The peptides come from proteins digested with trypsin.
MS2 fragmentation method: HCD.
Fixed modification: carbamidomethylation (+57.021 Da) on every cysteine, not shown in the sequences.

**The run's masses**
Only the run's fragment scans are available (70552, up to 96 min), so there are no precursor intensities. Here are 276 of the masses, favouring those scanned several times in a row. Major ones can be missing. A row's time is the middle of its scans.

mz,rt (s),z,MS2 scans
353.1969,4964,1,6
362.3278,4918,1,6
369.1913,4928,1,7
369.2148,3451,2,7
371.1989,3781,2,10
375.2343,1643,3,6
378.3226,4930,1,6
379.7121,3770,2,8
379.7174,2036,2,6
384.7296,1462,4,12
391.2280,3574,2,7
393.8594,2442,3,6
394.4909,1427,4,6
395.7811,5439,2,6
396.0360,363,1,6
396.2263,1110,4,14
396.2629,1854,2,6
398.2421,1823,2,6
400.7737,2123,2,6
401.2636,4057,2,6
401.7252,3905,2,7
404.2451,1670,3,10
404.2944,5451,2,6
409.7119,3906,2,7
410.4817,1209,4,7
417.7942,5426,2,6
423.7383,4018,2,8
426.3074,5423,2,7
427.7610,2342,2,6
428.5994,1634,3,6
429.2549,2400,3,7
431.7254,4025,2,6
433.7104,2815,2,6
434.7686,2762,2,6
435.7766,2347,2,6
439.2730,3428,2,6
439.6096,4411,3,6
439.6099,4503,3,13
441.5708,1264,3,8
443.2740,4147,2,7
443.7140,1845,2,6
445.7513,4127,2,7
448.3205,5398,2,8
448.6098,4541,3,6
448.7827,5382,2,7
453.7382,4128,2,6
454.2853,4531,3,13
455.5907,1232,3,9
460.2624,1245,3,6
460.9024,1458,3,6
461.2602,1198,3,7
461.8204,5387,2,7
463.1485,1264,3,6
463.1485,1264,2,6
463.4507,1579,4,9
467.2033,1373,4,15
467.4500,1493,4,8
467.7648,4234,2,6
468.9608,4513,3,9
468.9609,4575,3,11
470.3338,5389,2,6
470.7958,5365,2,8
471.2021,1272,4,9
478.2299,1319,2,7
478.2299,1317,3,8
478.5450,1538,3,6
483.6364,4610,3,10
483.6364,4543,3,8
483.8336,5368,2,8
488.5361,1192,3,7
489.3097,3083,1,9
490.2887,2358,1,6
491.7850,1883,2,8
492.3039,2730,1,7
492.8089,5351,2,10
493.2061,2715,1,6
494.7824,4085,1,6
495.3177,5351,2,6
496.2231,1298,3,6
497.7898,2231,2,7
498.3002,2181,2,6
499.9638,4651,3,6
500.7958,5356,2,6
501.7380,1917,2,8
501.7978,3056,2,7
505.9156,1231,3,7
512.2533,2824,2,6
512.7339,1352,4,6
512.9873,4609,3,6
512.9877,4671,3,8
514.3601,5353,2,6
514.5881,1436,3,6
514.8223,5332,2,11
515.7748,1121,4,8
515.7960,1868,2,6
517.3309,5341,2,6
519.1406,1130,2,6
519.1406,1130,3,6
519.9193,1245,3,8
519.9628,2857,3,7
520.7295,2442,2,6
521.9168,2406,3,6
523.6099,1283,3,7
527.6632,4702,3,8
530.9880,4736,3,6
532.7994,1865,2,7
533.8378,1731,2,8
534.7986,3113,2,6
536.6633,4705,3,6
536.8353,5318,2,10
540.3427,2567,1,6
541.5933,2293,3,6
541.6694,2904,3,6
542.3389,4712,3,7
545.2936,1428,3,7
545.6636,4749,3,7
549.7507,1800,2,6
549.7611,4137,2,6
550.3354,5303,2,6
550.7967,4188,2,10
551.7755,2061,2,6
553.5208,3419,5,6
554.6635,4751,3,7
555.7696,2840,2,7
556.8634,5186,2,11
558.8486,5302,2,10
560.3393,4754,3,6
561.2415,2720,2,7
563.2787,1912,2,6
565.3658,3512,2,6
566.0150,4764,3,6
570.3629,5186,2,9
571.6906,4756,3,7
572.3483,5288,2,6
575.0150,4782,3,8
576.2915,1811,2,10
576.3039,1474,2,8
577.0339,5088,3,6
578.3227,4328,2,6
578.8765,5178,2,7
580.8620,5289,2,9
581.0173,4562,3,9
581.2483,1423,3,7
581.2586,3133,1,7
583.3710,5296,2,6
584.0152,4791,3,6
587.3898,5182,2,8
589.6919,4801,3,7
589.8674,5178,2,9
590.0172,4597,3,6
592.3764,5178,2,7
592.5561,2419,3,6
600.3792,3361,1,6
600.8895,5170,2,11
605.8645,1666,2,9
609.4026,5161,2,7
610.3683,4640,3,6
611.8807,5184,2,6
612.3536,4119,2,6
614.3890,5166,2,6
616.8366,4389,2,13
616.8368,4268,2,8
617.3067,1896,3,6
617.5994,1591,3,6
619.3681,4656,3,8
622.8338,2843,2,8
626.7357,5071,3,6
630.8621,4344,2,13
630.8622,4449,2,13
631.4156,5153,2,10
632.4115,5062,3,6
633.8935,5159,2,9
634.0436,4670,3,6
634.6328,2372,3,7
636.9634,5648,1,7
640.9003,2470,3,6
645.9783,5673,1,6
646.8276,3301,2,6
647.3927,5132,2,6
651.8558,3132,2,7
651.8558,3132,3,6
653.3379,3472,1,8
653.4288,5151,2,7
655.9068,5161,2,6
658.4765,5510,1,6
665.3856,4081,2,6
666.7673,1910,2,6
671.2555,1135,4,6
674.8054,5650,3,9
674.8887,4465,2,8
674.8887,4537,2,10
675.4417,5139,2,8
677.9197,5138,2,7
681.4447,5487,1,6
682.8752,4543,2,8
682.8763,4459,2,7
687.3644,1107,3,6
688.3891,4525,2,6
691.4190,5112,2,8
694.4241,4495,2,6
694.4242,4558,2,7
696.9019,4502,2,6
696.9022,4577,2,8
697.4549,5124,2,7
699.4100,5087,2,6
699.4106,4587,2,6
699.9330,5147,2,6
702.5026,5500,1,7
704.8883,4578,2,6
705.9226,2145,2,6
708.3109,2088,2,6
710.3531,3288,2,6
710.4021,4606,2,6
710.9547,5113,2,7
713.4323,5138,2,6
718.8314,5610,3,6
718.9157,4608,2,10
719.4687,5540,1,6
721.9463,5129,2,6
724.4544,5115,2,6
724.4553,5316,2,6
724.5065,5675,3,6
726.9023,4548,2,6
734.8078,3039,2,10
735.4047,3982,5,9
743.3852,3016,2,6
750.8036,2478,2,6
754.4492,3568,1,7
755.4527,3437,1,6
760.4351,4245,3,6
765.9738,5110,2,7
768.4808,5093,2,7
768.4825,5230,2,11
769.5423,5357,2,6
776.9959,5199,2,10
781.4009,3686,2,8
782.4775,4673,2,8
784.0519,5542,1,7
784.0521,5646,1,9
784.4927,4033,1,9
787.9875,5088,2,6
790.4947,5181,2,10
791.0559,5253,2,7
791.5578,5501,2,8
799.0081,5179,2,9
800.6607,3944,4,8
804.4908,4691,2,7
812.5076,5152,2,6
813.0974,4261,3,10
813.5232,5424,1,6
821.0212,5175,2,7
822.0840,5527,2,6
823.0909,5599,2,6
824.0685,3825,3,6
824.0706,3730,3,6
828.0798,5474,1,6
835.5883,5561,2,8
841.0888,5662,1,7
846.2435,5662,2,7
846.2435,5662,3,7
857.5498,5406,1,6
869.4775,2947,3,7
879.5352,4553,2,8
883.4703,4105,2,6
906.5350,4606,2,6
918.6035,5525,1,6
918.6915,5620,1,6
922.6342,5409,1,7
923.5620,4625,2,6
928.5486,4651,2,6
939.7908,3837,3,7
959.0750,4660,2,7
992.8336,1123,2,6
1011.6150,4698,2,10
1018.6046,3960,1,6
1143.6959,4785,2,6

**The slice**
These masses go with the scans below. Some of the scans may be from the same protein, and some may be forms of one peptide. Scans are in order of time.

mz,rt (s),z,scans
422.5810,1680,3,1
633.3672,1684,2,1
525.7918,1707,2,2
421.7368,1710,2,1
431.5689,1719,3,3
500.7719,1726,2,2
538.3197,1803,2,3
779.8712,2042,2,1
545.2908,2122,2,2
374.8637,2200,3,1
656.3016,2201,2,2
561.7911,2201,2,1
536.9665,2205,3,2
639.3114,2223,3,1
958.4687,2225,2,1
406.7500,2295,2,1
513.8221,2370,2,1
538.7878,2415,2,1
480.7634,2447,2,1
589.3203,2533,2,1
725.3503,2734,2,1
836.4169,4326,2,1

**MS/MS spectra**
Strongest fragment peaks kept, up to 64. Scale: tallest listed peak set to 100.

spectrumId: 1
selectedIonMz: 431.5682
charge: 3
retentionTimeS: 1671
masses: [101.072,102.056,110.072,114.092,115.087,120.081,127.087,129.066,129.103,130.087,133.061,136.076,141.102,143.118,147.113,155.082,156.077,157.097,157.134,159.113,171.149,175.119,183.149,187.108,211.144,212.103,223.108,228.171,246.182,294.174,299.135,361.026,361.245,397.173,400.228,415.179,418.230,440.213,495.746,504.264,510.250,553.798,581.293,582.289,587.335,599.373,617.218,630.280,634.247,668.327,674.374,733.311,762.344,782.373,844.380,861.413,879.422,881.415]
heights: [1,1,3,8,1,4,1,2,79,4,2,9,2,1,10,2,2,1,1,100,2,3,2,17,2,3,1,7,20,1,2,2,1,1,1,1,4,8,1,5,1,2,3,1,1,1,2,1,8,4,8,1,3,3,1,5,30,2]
Match: SVVKPNSYGDVK (prob. 0.99)
Fragment ions:
147.113: y1
246.182: y2
418.230: y4
581.293: y5
668.327: y6
782.373: y7
879.422: y8
440.213: y8(2+)
504.264: y9(2+)
553.798: y10(2+)
187.108: b2
129.103: y1-18
130.087: y1-17
228.171: y2-18
861.413: y8-18
495.746: y9-17(2+)
159.113: a2
212.103: internal PN
299.135: internal PNS
634.247: internal PNSYGD
136.076: Imm-Y

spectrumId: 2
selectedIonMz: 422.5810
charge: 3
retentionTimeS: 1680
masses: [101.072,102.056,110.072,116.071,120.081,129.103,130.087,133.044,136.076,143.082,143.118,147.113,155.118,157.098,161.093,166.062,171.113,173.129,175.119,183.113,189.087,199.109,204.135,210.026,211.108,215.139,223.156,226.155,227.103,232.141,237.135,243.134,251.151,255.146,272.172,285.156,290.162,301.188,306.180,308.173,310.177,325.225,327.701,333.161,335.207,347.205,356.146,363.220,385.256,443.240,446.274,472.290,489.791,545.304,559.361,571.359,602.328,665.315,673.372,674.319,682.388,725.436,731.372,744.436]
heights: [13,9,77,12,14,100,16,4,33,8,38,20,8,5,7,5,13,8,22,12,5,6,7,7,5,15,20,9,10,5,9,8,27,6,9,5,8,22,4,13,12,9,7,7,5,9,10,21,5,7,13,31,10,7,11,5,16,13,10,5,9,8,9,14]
Match: STVHGIELKPGK (prob. 0.80)
Fragment ions:
147.113: y1
204.135: y2
301.188: y3
489.791: y9(2+)
189.087: b2
129.103: y1-18
130.087: y1-17
161.093: a2
102.056: Imm-E
110.072: Imm-H

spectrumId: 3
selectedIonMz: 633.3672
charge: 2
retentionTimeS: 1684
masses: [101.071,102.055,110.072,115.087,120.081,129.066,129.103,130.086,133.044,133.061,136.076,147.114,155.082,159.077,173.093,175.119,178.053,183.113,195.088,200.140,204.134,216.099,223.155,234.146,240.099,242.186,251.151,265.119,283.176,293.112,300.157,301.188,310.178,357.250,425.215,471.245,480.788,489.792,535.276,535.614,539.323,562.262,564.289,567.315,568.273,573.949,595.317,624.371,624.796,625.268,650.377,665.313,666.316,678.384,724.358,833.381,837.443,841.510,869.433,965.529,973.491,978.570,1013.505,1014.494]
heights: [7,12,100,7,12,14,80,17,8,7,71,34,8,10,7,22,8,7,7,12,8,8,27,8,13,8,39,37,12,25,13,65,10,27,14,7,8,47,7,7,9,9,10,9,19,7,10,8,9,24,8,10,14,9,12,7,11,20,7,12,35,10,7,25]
Match: STVHGIELKPGK (prob. 0.99)
Fragment ions:
147.114: y1
204.134: y2
301.188: y3
841.510: y8
978.570: y9
489.792: y9(2+)
539.323: y10(2+)
425.215: b4
595.317: b6
724.358: b7
837.443: b8
965.529: b9
129.103: y1-18
130.086: y1-17
283.176: y3-18
480.788: y9-18(2+)
300.157: internal GIE
102.055: Imm-E
110.072: Imm-H

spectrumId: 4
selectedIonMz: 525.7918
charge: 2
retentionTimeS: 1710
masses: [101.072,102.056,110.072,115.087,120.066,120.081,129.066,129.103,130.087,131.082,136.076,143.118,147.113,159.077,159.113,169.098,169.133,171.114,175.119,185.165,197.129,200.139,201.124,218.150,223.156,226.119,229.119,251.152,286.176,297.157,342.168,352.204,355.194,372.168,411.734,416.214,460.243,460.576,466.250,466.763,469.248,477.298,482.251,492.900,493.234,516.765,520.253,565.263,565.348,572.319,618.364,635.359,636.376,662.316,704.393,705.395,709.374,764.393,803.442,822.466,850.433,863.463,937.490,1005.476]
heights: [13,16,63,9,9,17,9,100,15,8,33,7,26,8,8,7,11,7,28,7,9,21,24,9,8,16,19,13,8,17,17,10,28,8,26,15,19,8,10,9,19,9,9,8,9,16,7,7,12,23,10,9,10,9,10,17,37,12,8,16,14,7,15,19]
Match: IDIHRPAQT (prob. 0.99)
Fragment ions:
120.066: y1
416.214: y4
572.319: y5
709.374: y6
355.194: y6(2+)
822.466: y7
411.734: y7(2+)
937.490: y8
469.248: y8(2+)
229.119: b2
635.359: b5
803.442: b7
102.056: y1-18
460.243: y8-18(2+)
201.124: a2
297.157: internal PAQ
101.072: Imm-Q
110.072: Imm-H

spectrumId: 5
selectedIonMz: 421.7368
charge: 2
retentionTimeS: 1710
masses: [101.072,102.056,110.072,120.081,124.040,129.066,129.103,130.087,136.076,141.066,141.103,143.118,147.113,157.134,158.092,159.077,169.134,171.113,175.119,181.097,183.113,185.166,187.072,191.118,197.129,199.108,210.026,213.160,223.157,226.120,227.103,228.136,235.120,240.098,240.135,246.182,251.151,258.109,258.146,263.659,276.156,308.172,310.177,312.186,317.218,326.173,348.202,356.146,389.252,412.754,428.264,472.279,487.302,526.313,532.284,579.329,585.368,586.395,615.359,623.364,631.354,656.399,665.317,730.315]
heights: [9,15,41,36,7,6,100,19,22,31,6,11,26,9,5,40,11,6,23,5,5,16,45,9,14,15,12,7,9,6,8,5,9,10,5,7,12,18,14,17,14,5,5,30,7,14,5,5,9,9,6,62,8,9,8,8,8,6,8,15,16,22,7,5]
Match: GEALPVEK (prob. 0.98)
Fragment ions:
147.113: y1
276.156: y2
472.279: y4
585.368: y5
656.399: y6
187.072: b2
258.109: b3
129.103: y1-18
130.087: y1-17
258.146: y2-18
240.098: b3-18
159.077: a2
326.173: internal PVE
102.056: Imm-E

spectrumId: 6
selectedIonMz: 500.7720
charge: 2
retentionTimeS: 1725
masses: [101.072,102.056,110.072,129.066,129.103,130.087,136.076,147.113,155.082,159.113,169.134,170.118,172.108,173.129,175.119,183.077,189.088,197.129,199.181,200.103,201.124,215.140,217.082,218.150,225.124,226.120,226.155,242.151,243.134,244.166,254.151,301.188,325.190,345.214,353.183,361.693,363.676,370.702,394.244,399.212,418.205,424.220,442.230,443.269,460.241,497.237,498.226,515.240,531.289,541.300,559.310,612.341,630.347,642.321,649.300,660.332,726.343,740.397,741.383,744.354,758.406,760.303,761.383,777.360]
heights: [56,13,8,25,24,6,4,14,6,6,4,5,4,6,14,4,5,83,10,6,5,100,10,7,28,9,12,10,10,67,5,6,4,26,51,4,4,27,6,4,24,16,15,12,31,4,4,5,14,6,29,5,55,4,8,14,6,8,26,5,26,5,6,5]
Match: EIQAVDTPK (prob. 0.99)
Fragment ions:
147.113: y1
244.166: y2
345.214: y3
460.241: y4
559.310: y5
630.347: y6
758.406: y7
243.134: b2
442.230: b4
541.300: b5
129.103: y1-18
130.087: y1-17
226.155: y2-18
612.341: y6-18
740.397: y7-18
741.383: y7-17
370.702: y7-18(2+)
225.124: b2-18
353.183: b3-18
424.220: b4-18
102.056: a1
215.140: a2
172.108: internal QA-28
189.088: internal DT-28
200.103: internal QA
217.082: internal DT
242.151: internal IQ
101.072: Imm-Q

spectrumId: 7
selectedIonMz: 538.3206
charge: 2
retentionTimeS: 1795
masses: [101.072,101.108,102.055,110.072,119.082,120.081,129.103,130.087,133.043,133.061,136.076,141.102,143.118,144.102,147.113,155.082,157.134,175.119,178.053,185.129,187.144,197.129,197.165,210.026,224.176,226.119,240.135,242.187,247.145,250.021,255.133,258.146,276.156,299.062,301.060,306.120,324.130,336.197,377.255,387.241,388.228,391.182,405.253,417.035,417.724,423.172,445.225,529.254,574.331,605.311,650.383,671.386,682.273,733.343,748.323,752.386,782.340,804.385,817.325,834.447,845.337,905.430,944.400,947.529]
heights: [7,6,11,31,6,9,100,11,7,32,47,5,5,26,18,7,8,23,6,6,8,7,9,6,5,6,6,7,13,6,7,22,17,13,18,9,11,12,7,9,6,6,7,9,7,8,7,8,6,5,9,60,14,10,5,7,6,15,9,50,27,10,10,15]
Match: KIYPGQTLR (prob. 0.99)
Fragment ions:
175.119: y1
574.331: y5
671.386: y6
336.197: y6(2+)
834.447: y7
417.724: y7(2+)
947.529: y8
242.187: b2
405.253: b3
224.176: b2-18
387.241: b3-18
388.228: b3-17
101.108: a1
377.255: a3
101.072: Imm-Q
136.076: Imm-Y

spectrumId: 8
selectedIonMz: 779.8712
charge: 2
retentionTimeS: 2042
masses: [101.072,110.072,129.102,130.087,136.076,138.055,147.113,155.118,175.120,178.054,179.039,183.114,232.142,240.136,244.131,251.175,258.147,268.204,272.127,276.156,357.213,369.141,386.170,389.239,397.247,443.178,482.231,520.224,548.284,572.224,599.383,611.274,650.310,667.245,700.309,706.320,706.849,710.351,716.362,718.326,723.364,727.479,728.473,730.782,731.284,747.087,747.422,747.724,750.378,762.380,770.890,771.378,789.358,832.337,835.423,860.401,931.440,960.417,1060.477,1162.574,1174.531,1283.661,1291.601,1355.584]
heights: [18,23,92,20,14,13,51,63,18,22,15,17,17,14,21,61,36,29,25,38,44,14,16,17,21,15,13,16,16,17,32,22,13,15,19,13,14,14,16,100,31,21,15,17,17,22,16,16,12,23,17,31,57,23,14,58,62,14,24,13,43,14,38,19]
Match: LN(+0.98)GVNEAAAPTDEEK (prob. 0.98)
Fragment ions:
147.113: y1
276.156: y2
520.224: y4
718.326: y6
789.358: y7
860.401: y8
931.440: y9
1060.477: y10
1174.531: y11
129.102: y1-18
130.087: y1-17
700.309: y6-18
482.231: b5-17
611.274: b6-17
258.147: a3
240.136: internal AAP
272.127: internal N(+0.98)GV
386.170: internal N(+0.98)GVN
443.178: internal PTDE
572.224: internal PTDEE

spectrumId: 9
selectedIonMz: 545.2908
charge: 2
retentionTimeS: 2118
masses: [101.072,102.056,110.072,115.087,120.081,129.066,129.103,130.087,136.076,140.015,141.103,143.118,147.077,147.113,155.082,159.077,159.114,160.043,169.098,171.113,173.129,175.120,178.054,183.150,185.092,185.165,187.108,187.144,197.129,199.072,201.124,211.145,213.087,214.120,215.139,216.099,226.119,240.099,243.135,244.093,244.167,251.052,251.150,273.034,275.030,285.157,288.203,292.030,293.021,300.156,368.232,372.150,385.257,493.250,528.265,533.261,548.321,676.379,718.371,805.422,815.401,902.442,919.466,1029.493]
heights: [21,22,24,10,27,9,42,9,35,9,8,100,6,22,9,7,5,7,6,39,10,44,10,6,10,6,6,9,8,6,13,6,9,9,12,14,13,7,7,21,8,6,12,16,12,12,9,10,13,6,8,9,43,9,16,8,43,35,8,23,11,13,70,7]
Match: AVNEQYPLR (prob. 0.99)
Fragment ions:
175.120: y1
288.203: y2
385.257: y3
548.321: y4
676.379: y5
805.422: y6
919.466: y7
171.113: b2
285.157: b3
368.232: y3-17
902.442: y7-17
143.118: a2
183.150: internal PL-28
211.145: internal PL
214.120: internal VN
216.099: internal NE-28
244.093: internal NE
372.150: internal NEQ
101.072: Imm-Q
102.056: Imm-E
136.076: Imm-Y

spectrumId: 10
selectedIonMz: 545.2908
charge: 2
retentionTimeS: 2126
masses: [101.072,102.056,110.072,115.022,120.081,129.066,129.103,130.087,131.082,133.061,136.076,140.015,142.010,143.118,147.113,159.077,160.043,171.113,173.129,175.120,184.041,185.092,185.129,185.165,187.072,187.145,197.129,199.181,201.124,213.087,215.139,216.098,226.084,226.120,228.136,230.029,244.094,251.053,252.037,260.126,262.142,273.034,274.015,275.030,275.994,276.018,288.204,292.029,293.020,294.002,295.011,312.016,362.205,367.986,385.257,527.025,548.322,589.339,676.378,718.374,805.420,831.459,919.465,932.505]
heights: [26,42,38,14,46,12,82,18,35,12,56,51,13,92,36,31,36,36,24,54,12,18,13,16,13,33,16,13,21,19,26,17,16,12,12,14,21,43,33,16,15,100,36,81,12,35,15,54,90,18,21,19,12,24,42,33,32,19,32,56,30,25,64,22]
Same precursor as scan 9 and at about the same time. Recurring here: that scan's b2, y1, y2, y3, y4, y5, y6 and y7.
Match: AVNEQYPLR (prob. 0.99)
Fragment ions:
175.120: y1
288.204: y2
385.257: y3
548.322: y4
676.378: y5
805.420: y6
919.465: y7
171.113: b2
143.118: a2
101.072: Imm-Q
102.056: Imm-E
136.076: Imm-Y

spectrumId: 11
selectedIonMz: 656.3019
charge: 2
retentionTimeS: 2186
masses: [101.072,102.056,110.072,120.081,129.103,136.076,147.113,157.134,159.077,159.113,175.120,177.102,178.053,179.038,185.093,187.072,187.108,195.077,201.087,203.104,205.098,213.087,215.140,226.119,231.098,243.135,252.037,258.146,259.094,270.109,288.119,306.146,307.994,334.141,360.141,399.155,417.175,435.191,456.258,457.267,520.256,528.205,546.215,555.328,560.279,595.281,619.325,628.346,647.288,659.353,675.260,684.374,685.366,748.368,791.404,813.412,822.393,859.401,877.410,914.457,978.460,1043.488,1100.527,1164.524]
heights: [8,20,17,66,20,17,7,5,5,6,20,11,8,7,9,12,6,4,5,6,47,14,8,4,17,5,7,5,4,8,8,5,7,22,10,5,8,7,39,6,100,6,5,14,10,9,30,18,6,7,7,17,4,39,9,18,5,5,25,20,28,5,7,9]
Match: FGETEEVPM(+15.99)TR (prob. 0.99)
Fragment ions:
175.120: y1
520.256: y4
619.325: y5
748.368: y6
877.410: y7
978.460: y8
1164.524: y10
205.098: b2
334.141: b3
435.191: b4
456.258: y4-64
555.328: y5-64
684.374: y6-64
813.412: y7-64
859.401: y7-18
914.457: y8-64
1100.527: y10-64
417.175: b4-18
546.215: b5-18
675.260: b6-18
177.102: a2
306.146: a3
647.288: precursor-18(2+)
159.077: internal GE-28
187.072: internal GE
203.104: internal ET-28
213.087: internal ET-18
231.098: internal ET
259.094: internal EE
270.109: internal GET-18
288.119: internal GET
360.141: internal ETE
102.056: Imm-E
120.081: Imm-F

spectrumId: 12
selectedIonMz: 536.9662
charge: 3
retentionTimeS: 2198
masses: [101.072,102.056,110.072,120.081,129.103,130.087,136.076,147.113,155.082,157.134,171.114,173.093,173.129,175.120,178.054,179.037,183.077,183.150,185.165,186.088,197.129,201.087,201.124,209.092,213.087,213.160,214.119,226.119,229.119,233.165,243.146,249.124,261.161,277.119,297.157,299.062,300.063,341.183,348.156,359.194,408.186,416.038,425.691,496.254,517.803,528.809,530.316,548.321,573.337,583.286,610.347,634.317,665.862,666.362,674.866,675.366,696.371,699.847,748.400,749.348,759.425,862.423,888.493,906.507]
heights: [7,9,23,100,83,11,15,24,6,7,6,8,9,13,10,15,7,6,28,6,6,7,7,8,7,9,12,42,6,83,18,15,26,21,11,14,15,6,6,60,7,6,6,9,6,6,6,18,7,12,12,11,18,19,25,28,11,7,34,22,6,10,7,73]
Match: IFEANKPLLSHPDK (prob. 0.99)
Fragment ions:
147.113: y1
359.194: y3
496.254: y4
583.286: y5
696.371: y6
906.507: y8
517.803: y9(2+)
610.347: y11(2+)
674.866: y12(2+)
748.400: y13(2+)
261.161: b2
129.103: y1-18
130.087: y1-17
341.183: y3-18
888.493: y8-18
243.146: b2-18
665.862: b12-17(2+)
233.165: a2
173.093: internal EA-28
173.129: internal LS-28
183.077: internal EA-18
186.088: internal AN
201.087: internal EA
201.124: internal LS
213.087: internal PD
249.124: internal FE-28
277.119: internal FE
348.156: internal FEA
548.321: internal PLLSH
102.056: Imm-E
110.072: Imm-H
120.081: Imm-F
666.362: b12-17(2+) iso1
675.366: y12(2+) iso1

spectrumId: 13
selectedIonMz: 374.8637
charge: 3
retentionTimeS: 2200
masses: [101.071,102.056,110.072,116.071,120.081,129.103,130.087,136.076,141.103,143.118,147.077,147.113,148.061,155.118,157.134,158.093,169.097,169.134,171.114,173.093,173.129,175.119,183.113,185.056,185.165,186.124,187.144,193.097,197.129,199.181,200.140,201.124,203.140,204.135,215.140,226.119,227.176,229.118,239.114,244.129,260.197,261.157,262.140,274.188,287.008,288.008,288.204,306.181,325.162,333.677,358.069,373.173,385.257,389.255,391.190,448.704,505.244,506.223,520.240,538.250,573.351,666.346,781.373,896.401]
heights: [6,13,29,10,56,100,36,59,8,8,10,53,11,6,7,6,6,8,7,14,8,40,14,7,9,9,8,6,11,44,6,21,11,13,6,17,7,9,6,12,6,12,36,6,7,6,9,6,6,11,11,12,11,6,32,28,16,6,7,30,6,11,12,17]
Match: LLDDKFEDK (prob. 0.99)
Fragment ions:
147.113: y1
262.140: y2
538.250: y4
666.346: y5
333.677: y5(2+)
781.373: y6
896.401: y7
448.704: y7(2+)
505.244: y8(2+)
227.176: b2
129.103: y1-18
130.087: y1-17
244.129: y2-18
373.173: y3-18
520.240: y4-18
325.162: y5-17(2+)
199.181: a2
201.124: internal LD-28
229.118: internal LD
506.223: internal DDKF
102.056: Imm-E
120.081: Imm-F

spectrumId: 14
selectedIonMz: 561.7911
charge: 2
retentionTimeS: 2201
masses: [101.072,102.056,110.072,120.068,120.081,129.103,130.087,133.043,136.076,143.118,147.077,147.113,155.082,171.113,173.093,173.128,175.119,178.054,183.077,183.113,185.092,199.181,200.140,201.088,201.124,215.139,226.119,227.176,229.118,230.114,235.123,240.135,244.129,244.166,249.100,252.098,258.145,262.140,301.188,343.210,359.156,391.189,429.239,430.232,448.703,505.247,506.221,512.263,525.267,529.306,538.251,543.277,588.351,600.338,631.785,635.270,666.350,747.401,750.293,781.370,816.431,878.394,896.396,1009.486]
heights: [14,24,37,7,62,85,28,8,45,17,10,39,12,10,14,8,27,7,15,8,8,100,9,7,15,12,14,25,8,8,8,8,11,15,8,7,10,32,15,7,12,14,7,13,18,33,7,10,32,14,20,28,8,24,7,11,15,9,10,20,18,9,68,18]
Same neutral mass as scan 13, in a different charge state and at about the same time. Shared peaks include scan 13's y1, y2, y4, y5, y6, y7, y7(2+) and y8(2+).
Match: LLDDKFEDK (prob. 0.99)
Fragment ions:
147.113: y1
262.140: y2
391.189: y3
538.251: y4
666.350: y5
781.370: y6
896.396: y7
448.703: y7(2+)
1009.486: y8
505.247: y8(2+)
227.176: b2
129.103: y1-18
130.087: y1-17
244.129: y2-18
878.394: y7-18
199.181: a2
201.124: internal LD-28
229.118: internal LD
359.156: internal DDK
102.056: Imm-E
120.081: Imm-F

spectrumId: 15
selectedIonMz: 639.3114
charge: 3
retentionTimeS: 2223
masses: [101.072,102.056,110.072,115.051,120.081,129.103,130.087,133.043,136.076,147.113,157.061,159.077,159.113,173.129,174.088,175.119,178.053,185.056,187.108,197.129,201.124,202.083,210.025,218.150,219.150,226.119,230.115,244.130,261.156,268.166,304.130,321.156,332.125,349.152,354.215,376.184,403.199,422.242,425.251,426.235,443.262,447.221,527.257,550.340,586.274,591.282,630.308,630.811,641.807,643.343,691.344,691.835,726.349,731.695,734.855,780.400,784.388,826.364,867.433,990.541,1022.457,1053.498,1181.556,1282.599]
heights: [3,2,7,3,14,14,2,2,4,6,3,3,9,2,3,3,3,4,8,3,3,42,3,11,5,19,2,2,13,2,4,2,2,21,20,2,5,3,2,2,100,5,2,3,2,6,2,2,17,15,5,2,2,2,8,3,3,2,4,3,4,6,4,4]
Match: SNFVSVTGAGESHPVADNK (prob. 0.99)
Fragment ions:
147.113: y1
261.156: y2
376.184: y3
447.221: y4
643.343: y6
780.400: y7
867.433: y8
1053.498: y10
527.257: y10(2+)
1181.556: y12
591.282: y12(2+)
1282.599: y13
641.807: y13(2+)
691.344: y14(2+)
734.855: y15(2+)
784.388: y16(2+)
202.083: b2
349.152: b3
129.103: y1-18
130.087: y1-17
244.130: y2-17
185.056: b2-17
332.125: b3-17
726.349: b15-18(2+)
174.088: a2
321.156: a3
159.077: internal TG
159.113: internal VS-28
173.129: internal VT-28
187.108: internal VS
197.129: internal PV
201.124: internal VT
230.115: internal TGA
268.166: internal PVA
102.056: Imm-E
110.072: Imm-H
120.081: Imm-F

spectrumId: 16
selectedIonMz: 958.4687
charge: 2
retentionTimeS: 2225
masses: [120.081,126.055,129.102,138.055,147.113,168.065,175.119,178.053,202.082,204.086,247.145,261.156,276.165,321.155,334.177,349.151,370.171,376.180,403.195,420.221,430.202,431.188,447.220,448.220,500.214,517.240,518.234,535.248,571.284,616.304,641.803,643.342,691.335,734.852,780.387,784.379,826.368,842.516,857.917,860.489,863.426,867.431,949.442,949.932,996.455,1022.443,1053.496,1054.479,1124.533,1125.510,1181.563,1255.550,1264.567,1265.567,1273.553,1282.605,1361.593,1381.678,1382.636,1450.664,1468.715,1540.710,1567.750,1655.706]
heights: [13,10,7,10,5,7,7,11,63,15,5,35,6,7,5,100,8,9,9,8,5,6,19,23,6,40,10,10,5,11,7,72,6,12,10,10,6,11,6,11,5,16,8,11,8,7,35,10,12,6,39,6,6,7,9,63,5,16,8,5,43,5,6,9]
Same neutral mass as scan 15, in a different charge state and at about the same time. The peaks in common include that scan's y8, y10, y12, y13, y13(2+), y14(2+), y15(2+) and y16(2+).
Match: SNFVSVTGAGESHPVADNK (prob. 0.99)
Fragment ions:
147.113: y1
261.156: y2
376.180: y3
447.220: y4
643.342: y6
780.387: y7
867.431: y8
996.455: y9
1053.496: y10
1124.533: y11
1181.563: y12
1282.605: y13
641.803: y13(2+)
1381.678: y14
691.335: y14(2+)
1468.715: y15
734.852: y15(2+)
1567.750: y16
784.379: y16(2+)
857.917: y17(2+)
202.082: b2
349.151: b3
448.220: b4
535.248: b5
863.426: b9
1540.710: b16
129.102: y1-18
1264.567: y13-18
1265.567: y13-17
1450.664: y15-18
430.202: b4-18
431.188: b4-17
517.240: b5-18
518.234: b5-17
616.304: b6-18
1255.550: b13-18
321.155: a3
420.221: a4
949.442: precursor-18(2+)
949.932: precursor-17(2+)
247.145: internal FV
334.177: internal FVS
120.081: Imm-F

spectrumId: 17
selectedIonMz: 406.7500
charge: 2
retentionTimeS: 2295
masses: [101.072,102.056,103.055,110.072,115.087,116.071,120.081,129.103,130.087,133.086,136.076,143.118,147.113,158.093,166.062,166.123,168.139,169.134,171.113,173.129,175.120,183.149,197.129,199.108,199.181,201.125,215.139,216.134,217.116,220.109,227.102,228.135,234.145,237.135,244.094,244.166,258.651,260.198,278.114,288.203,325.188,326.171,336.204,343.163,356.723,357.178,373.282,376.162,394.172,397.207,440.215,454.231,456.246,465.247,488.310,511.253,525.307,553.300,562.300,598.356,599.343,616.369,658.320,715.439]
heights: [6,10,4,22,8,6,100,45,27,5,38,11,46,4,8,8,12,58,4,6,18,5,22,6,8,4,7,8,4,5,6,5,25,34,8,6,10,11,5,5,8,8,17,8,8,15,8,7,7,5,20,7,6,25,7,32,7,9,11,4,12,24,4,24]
Match: PVQDLIK (prob. 0.90)
Fragment ions:
147.113: y1
260.198: y2
373.282: y3
488.310: y4
616.369: y5
715.439: y6
197.129: b2
325.188: b3
440.215: b4
553.300: b5
129.103: y1-18
130.087: y1-17
598.356: y5-18
599.343: y5-17
169.134: a2
525.307: a5
343.163: internal VQD
357.178: internal QDL
456.246: internal VQDL
101.072: Imm-Q

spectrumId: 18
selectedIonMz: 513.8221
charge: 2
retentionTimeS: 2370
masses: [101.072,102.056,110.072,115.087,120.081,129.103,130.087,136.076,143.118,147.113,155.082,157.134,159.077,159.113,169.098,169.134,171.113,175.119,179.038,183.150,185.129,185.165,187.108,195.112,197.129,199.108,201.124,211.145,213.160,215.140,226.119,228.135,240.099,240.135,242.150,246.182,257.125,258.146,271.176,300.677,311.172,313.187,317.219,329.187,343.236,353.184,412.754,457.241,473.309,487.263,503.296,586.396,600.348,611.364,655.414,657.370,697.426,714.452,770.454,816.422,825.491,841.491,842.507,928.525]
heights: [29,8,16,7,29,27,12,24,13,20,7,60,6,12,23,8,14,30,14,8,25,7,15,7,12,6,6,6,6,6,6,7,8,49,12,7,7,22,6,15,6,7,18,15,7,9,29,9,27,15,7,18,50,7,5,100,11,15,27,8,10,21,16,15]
Match: ALQQIGVAVK (prob. 0.99)
Fragment ions:
147.113: y1
246.182: y2
317.219: y3
473.309: y5
586.396: y6
714.452: y7
842.507: y8
185.129: b2
313.187: b3
129.103: y1-18
130.087: y1-17
697.426: y7-17
825.491: y8-17
157.134: a2
228.135: internal GVA
101.072: Imm-Q

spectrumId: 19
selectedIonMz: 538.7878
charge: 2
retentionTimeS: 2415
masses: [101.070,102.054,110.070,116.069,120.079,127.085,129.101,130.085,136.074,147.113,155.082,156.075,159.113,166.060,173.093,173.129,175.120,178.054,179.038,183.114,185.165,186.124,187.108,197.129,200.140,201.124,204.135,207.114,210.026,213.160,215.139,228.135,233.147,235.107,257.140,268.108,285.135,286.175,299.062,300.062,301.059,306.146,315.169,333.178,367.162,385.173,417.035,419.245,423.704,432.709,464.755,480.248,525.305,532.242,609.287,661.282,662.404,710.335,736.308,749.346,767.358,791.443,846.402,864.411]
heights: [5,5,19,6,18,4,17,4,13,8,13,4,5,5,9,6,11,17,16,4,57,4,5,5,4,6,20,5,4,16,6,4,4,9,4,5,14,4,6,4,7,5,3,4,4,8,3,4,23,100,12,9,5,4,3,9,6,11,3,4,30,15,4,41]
Match: LVPGTEFEGK (prob. 0.99)
Fragment ions:
147.113: y1
204.135: y2
333.178: y3
480.248: y4
609.287: y5
710.335: y6
767.358: y7
864.411: y8
432.709: y8(2+)
213.160: b2
130.085: y1-17
186.124: y2-18
187.108: y2-17
315.169: y3-18
749.346: y7-18
846.402: y8-18
423.704: y8-18(2+)
185.165: a2
155.082: internal PG
197.129: internal VP
385.173: internal PGTE
532.242: internal PGTEF
661.282: internal PGTEFE
102.054: Imm-E
120.079: Imm-F

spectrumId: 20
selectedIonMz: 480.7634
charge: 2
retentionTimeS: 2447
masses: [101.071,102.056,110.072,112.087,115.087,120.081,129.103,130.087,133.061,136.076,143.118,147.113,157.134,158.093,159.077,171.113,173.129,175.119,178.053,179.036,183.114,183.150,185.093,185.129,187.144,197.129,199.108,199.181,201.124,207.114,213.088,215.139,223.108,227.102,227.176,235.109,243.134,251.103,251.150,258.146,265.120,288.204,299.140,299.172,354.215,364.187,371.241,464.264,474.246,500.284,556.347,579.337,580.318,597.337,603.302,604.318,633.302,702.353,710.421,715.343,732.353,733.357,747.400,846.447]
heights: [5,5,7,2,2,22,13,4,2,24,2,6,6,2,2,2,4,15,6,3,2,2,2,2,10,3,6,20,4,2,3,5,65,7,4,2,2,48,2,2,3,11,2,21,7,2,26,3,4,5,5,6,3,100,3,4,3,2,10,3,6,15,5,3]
Match: SYIPEPVR (prob. 0.99)
Fragment ions:
175.119: y1
371.241: y3
500.284: y4
597.337: y5
299.172: y5(2+)
710.421: y6
251.103: b2
364.187: b3
158.093: y1-17
354.215: y3-17
223.108: a2
197.129: internal PV
199.108: internal PE-28
227.102: internal PE
102.056: Imm-E
112.087: Imm-R-17
136.076: Imm-Y

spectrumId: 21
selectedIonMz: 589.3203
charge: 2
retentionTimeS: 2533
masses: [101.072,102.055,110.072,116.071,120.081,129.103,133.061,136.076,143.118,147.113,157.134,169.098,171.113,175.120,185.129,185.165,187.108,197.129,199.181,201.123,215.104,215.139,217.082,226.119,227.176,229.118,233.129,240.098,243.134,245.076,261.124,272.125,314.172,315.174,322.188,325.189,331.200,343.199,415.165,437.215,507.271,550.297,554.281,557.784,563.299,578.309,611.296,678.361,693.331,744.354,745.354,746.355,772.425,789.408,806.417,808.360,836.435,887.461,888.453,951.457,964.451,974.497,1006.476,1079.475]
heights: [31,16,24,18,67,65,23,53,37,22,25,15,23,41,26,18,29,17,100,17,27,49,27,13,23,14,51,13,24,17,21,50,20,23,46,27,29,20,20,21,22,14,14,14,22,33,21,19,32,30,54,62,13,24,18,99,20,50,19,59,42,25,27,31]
Match: LLDSSVQM(+15.99)IR (prob. 0.90)
Fragment ions:
175.120: y1
563.299: y4
836.435: y7
951.457: y8
227.176: b2
887.461: y8-64
199.181: a2
101.072: Imm-Q

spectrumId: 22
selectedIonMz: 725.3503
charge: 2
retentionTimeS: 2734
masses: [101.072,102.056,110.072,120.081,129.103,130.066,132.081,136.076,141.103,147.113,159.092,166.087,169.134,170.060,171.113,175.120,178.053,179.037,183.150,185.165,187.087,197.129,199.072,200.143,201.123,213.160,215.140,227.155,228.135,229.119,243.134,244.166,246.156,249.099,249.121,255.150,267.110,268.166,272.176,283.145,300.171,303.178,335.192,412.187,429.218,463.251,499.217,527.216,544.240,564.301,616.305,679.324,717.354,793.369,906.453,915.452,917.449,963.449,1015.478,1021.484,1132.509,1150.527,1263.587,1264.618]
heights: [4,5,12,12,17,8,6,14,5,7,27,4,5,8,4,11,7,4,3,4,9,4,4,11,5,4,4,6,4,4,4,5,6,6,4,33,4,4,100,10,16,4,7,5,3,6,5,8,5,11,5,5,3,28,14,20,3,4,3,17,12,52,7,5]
Match: WIEDNGFERQR (prob. 0.99)
Fragment ions:
175.120: y1
303.178: y2
906.453: y7
1021.484: y8
1150.527: y9
300.171: b2
429.218: b3
544.240: b4
1132.509: y9-18
272.176: a2
215.140: internal IE-28
243.134: internal IE
101.072: Imm-Q
102.056: Imm-E
120.081: Imm-F
159.092: Imm-W

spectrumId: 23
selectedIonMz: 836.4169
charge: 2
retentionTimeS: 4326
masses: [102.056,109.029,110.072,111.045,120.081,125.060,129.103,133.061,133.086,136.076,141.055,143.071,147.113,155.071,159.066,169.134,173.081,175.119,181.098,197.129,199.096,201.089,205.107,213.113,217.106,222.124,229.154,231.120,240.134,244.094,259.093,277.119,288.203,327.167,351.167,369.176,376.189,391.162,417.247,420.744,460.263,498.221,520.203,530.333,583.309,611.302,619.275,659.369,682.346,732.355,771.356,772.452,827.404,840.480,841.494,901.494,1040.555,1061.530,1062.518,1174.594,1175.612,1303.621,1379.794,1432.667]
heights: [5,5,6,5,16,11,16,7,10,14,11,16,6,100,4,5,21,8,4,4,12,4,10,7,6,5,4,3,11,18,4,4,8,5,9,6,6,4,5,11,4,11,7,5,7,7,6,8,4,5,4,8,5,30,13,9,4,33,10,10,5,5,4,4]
Match: (-17.03)-QKEEICELELELR (prob. 0.99)
Fragment ions:
175.119: y1
288.203: y2
417.247: y3
530.333: y4
659.369: y5
772.452: y6
901.494: y7
1061.530: y8
1174.594: y9
240.134: b2
369.176: b3
498.221: b4
611.302: b5
222.124: b2-18
351.167: b3-18
583.309: a5
827.404: precursor-18(2+)
102.056: Imm-E

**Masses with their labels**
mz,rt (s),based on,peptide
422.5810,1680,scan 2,STVHGIELKPGK (uncertain)
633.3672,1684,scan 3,STVHGIELKPGK
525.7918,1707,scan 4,IDIHRPAQT
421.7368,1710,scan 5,GEALPVEK
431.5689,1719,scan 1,SVVKPNSYGDVK
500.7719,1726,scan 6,EIQAVDTPK
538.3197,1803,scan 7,KIYPGQTLR
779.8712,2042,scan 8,LN(+0.98)GVNEAAAPTDEEK
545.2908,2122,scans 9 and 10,AVNEQYPLR
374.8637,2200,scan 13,LLDDKFEDK
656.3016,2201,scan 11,FGETEEVPM(+15.99)TR
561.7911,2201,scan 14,LLDDKFEDK
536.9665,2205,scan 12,IFEANKPLLSHPDK
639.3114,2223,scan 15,SNFVSVTGAGESHPVADNK
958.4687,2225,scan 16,SNFVSVTGAGESHPVADNK
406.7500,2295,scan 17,PVQDLIK
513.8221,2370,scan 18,ALQQIGVAVK
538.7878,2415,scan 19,LVPGTEFEGK
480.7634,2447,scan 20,SYIPEPVR
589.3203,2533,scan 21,LLDSSVQM(+15.99)IR
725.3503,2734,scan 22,WIEDNGFERQR
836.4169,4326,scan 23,(-17.03)-QKEEICELELELR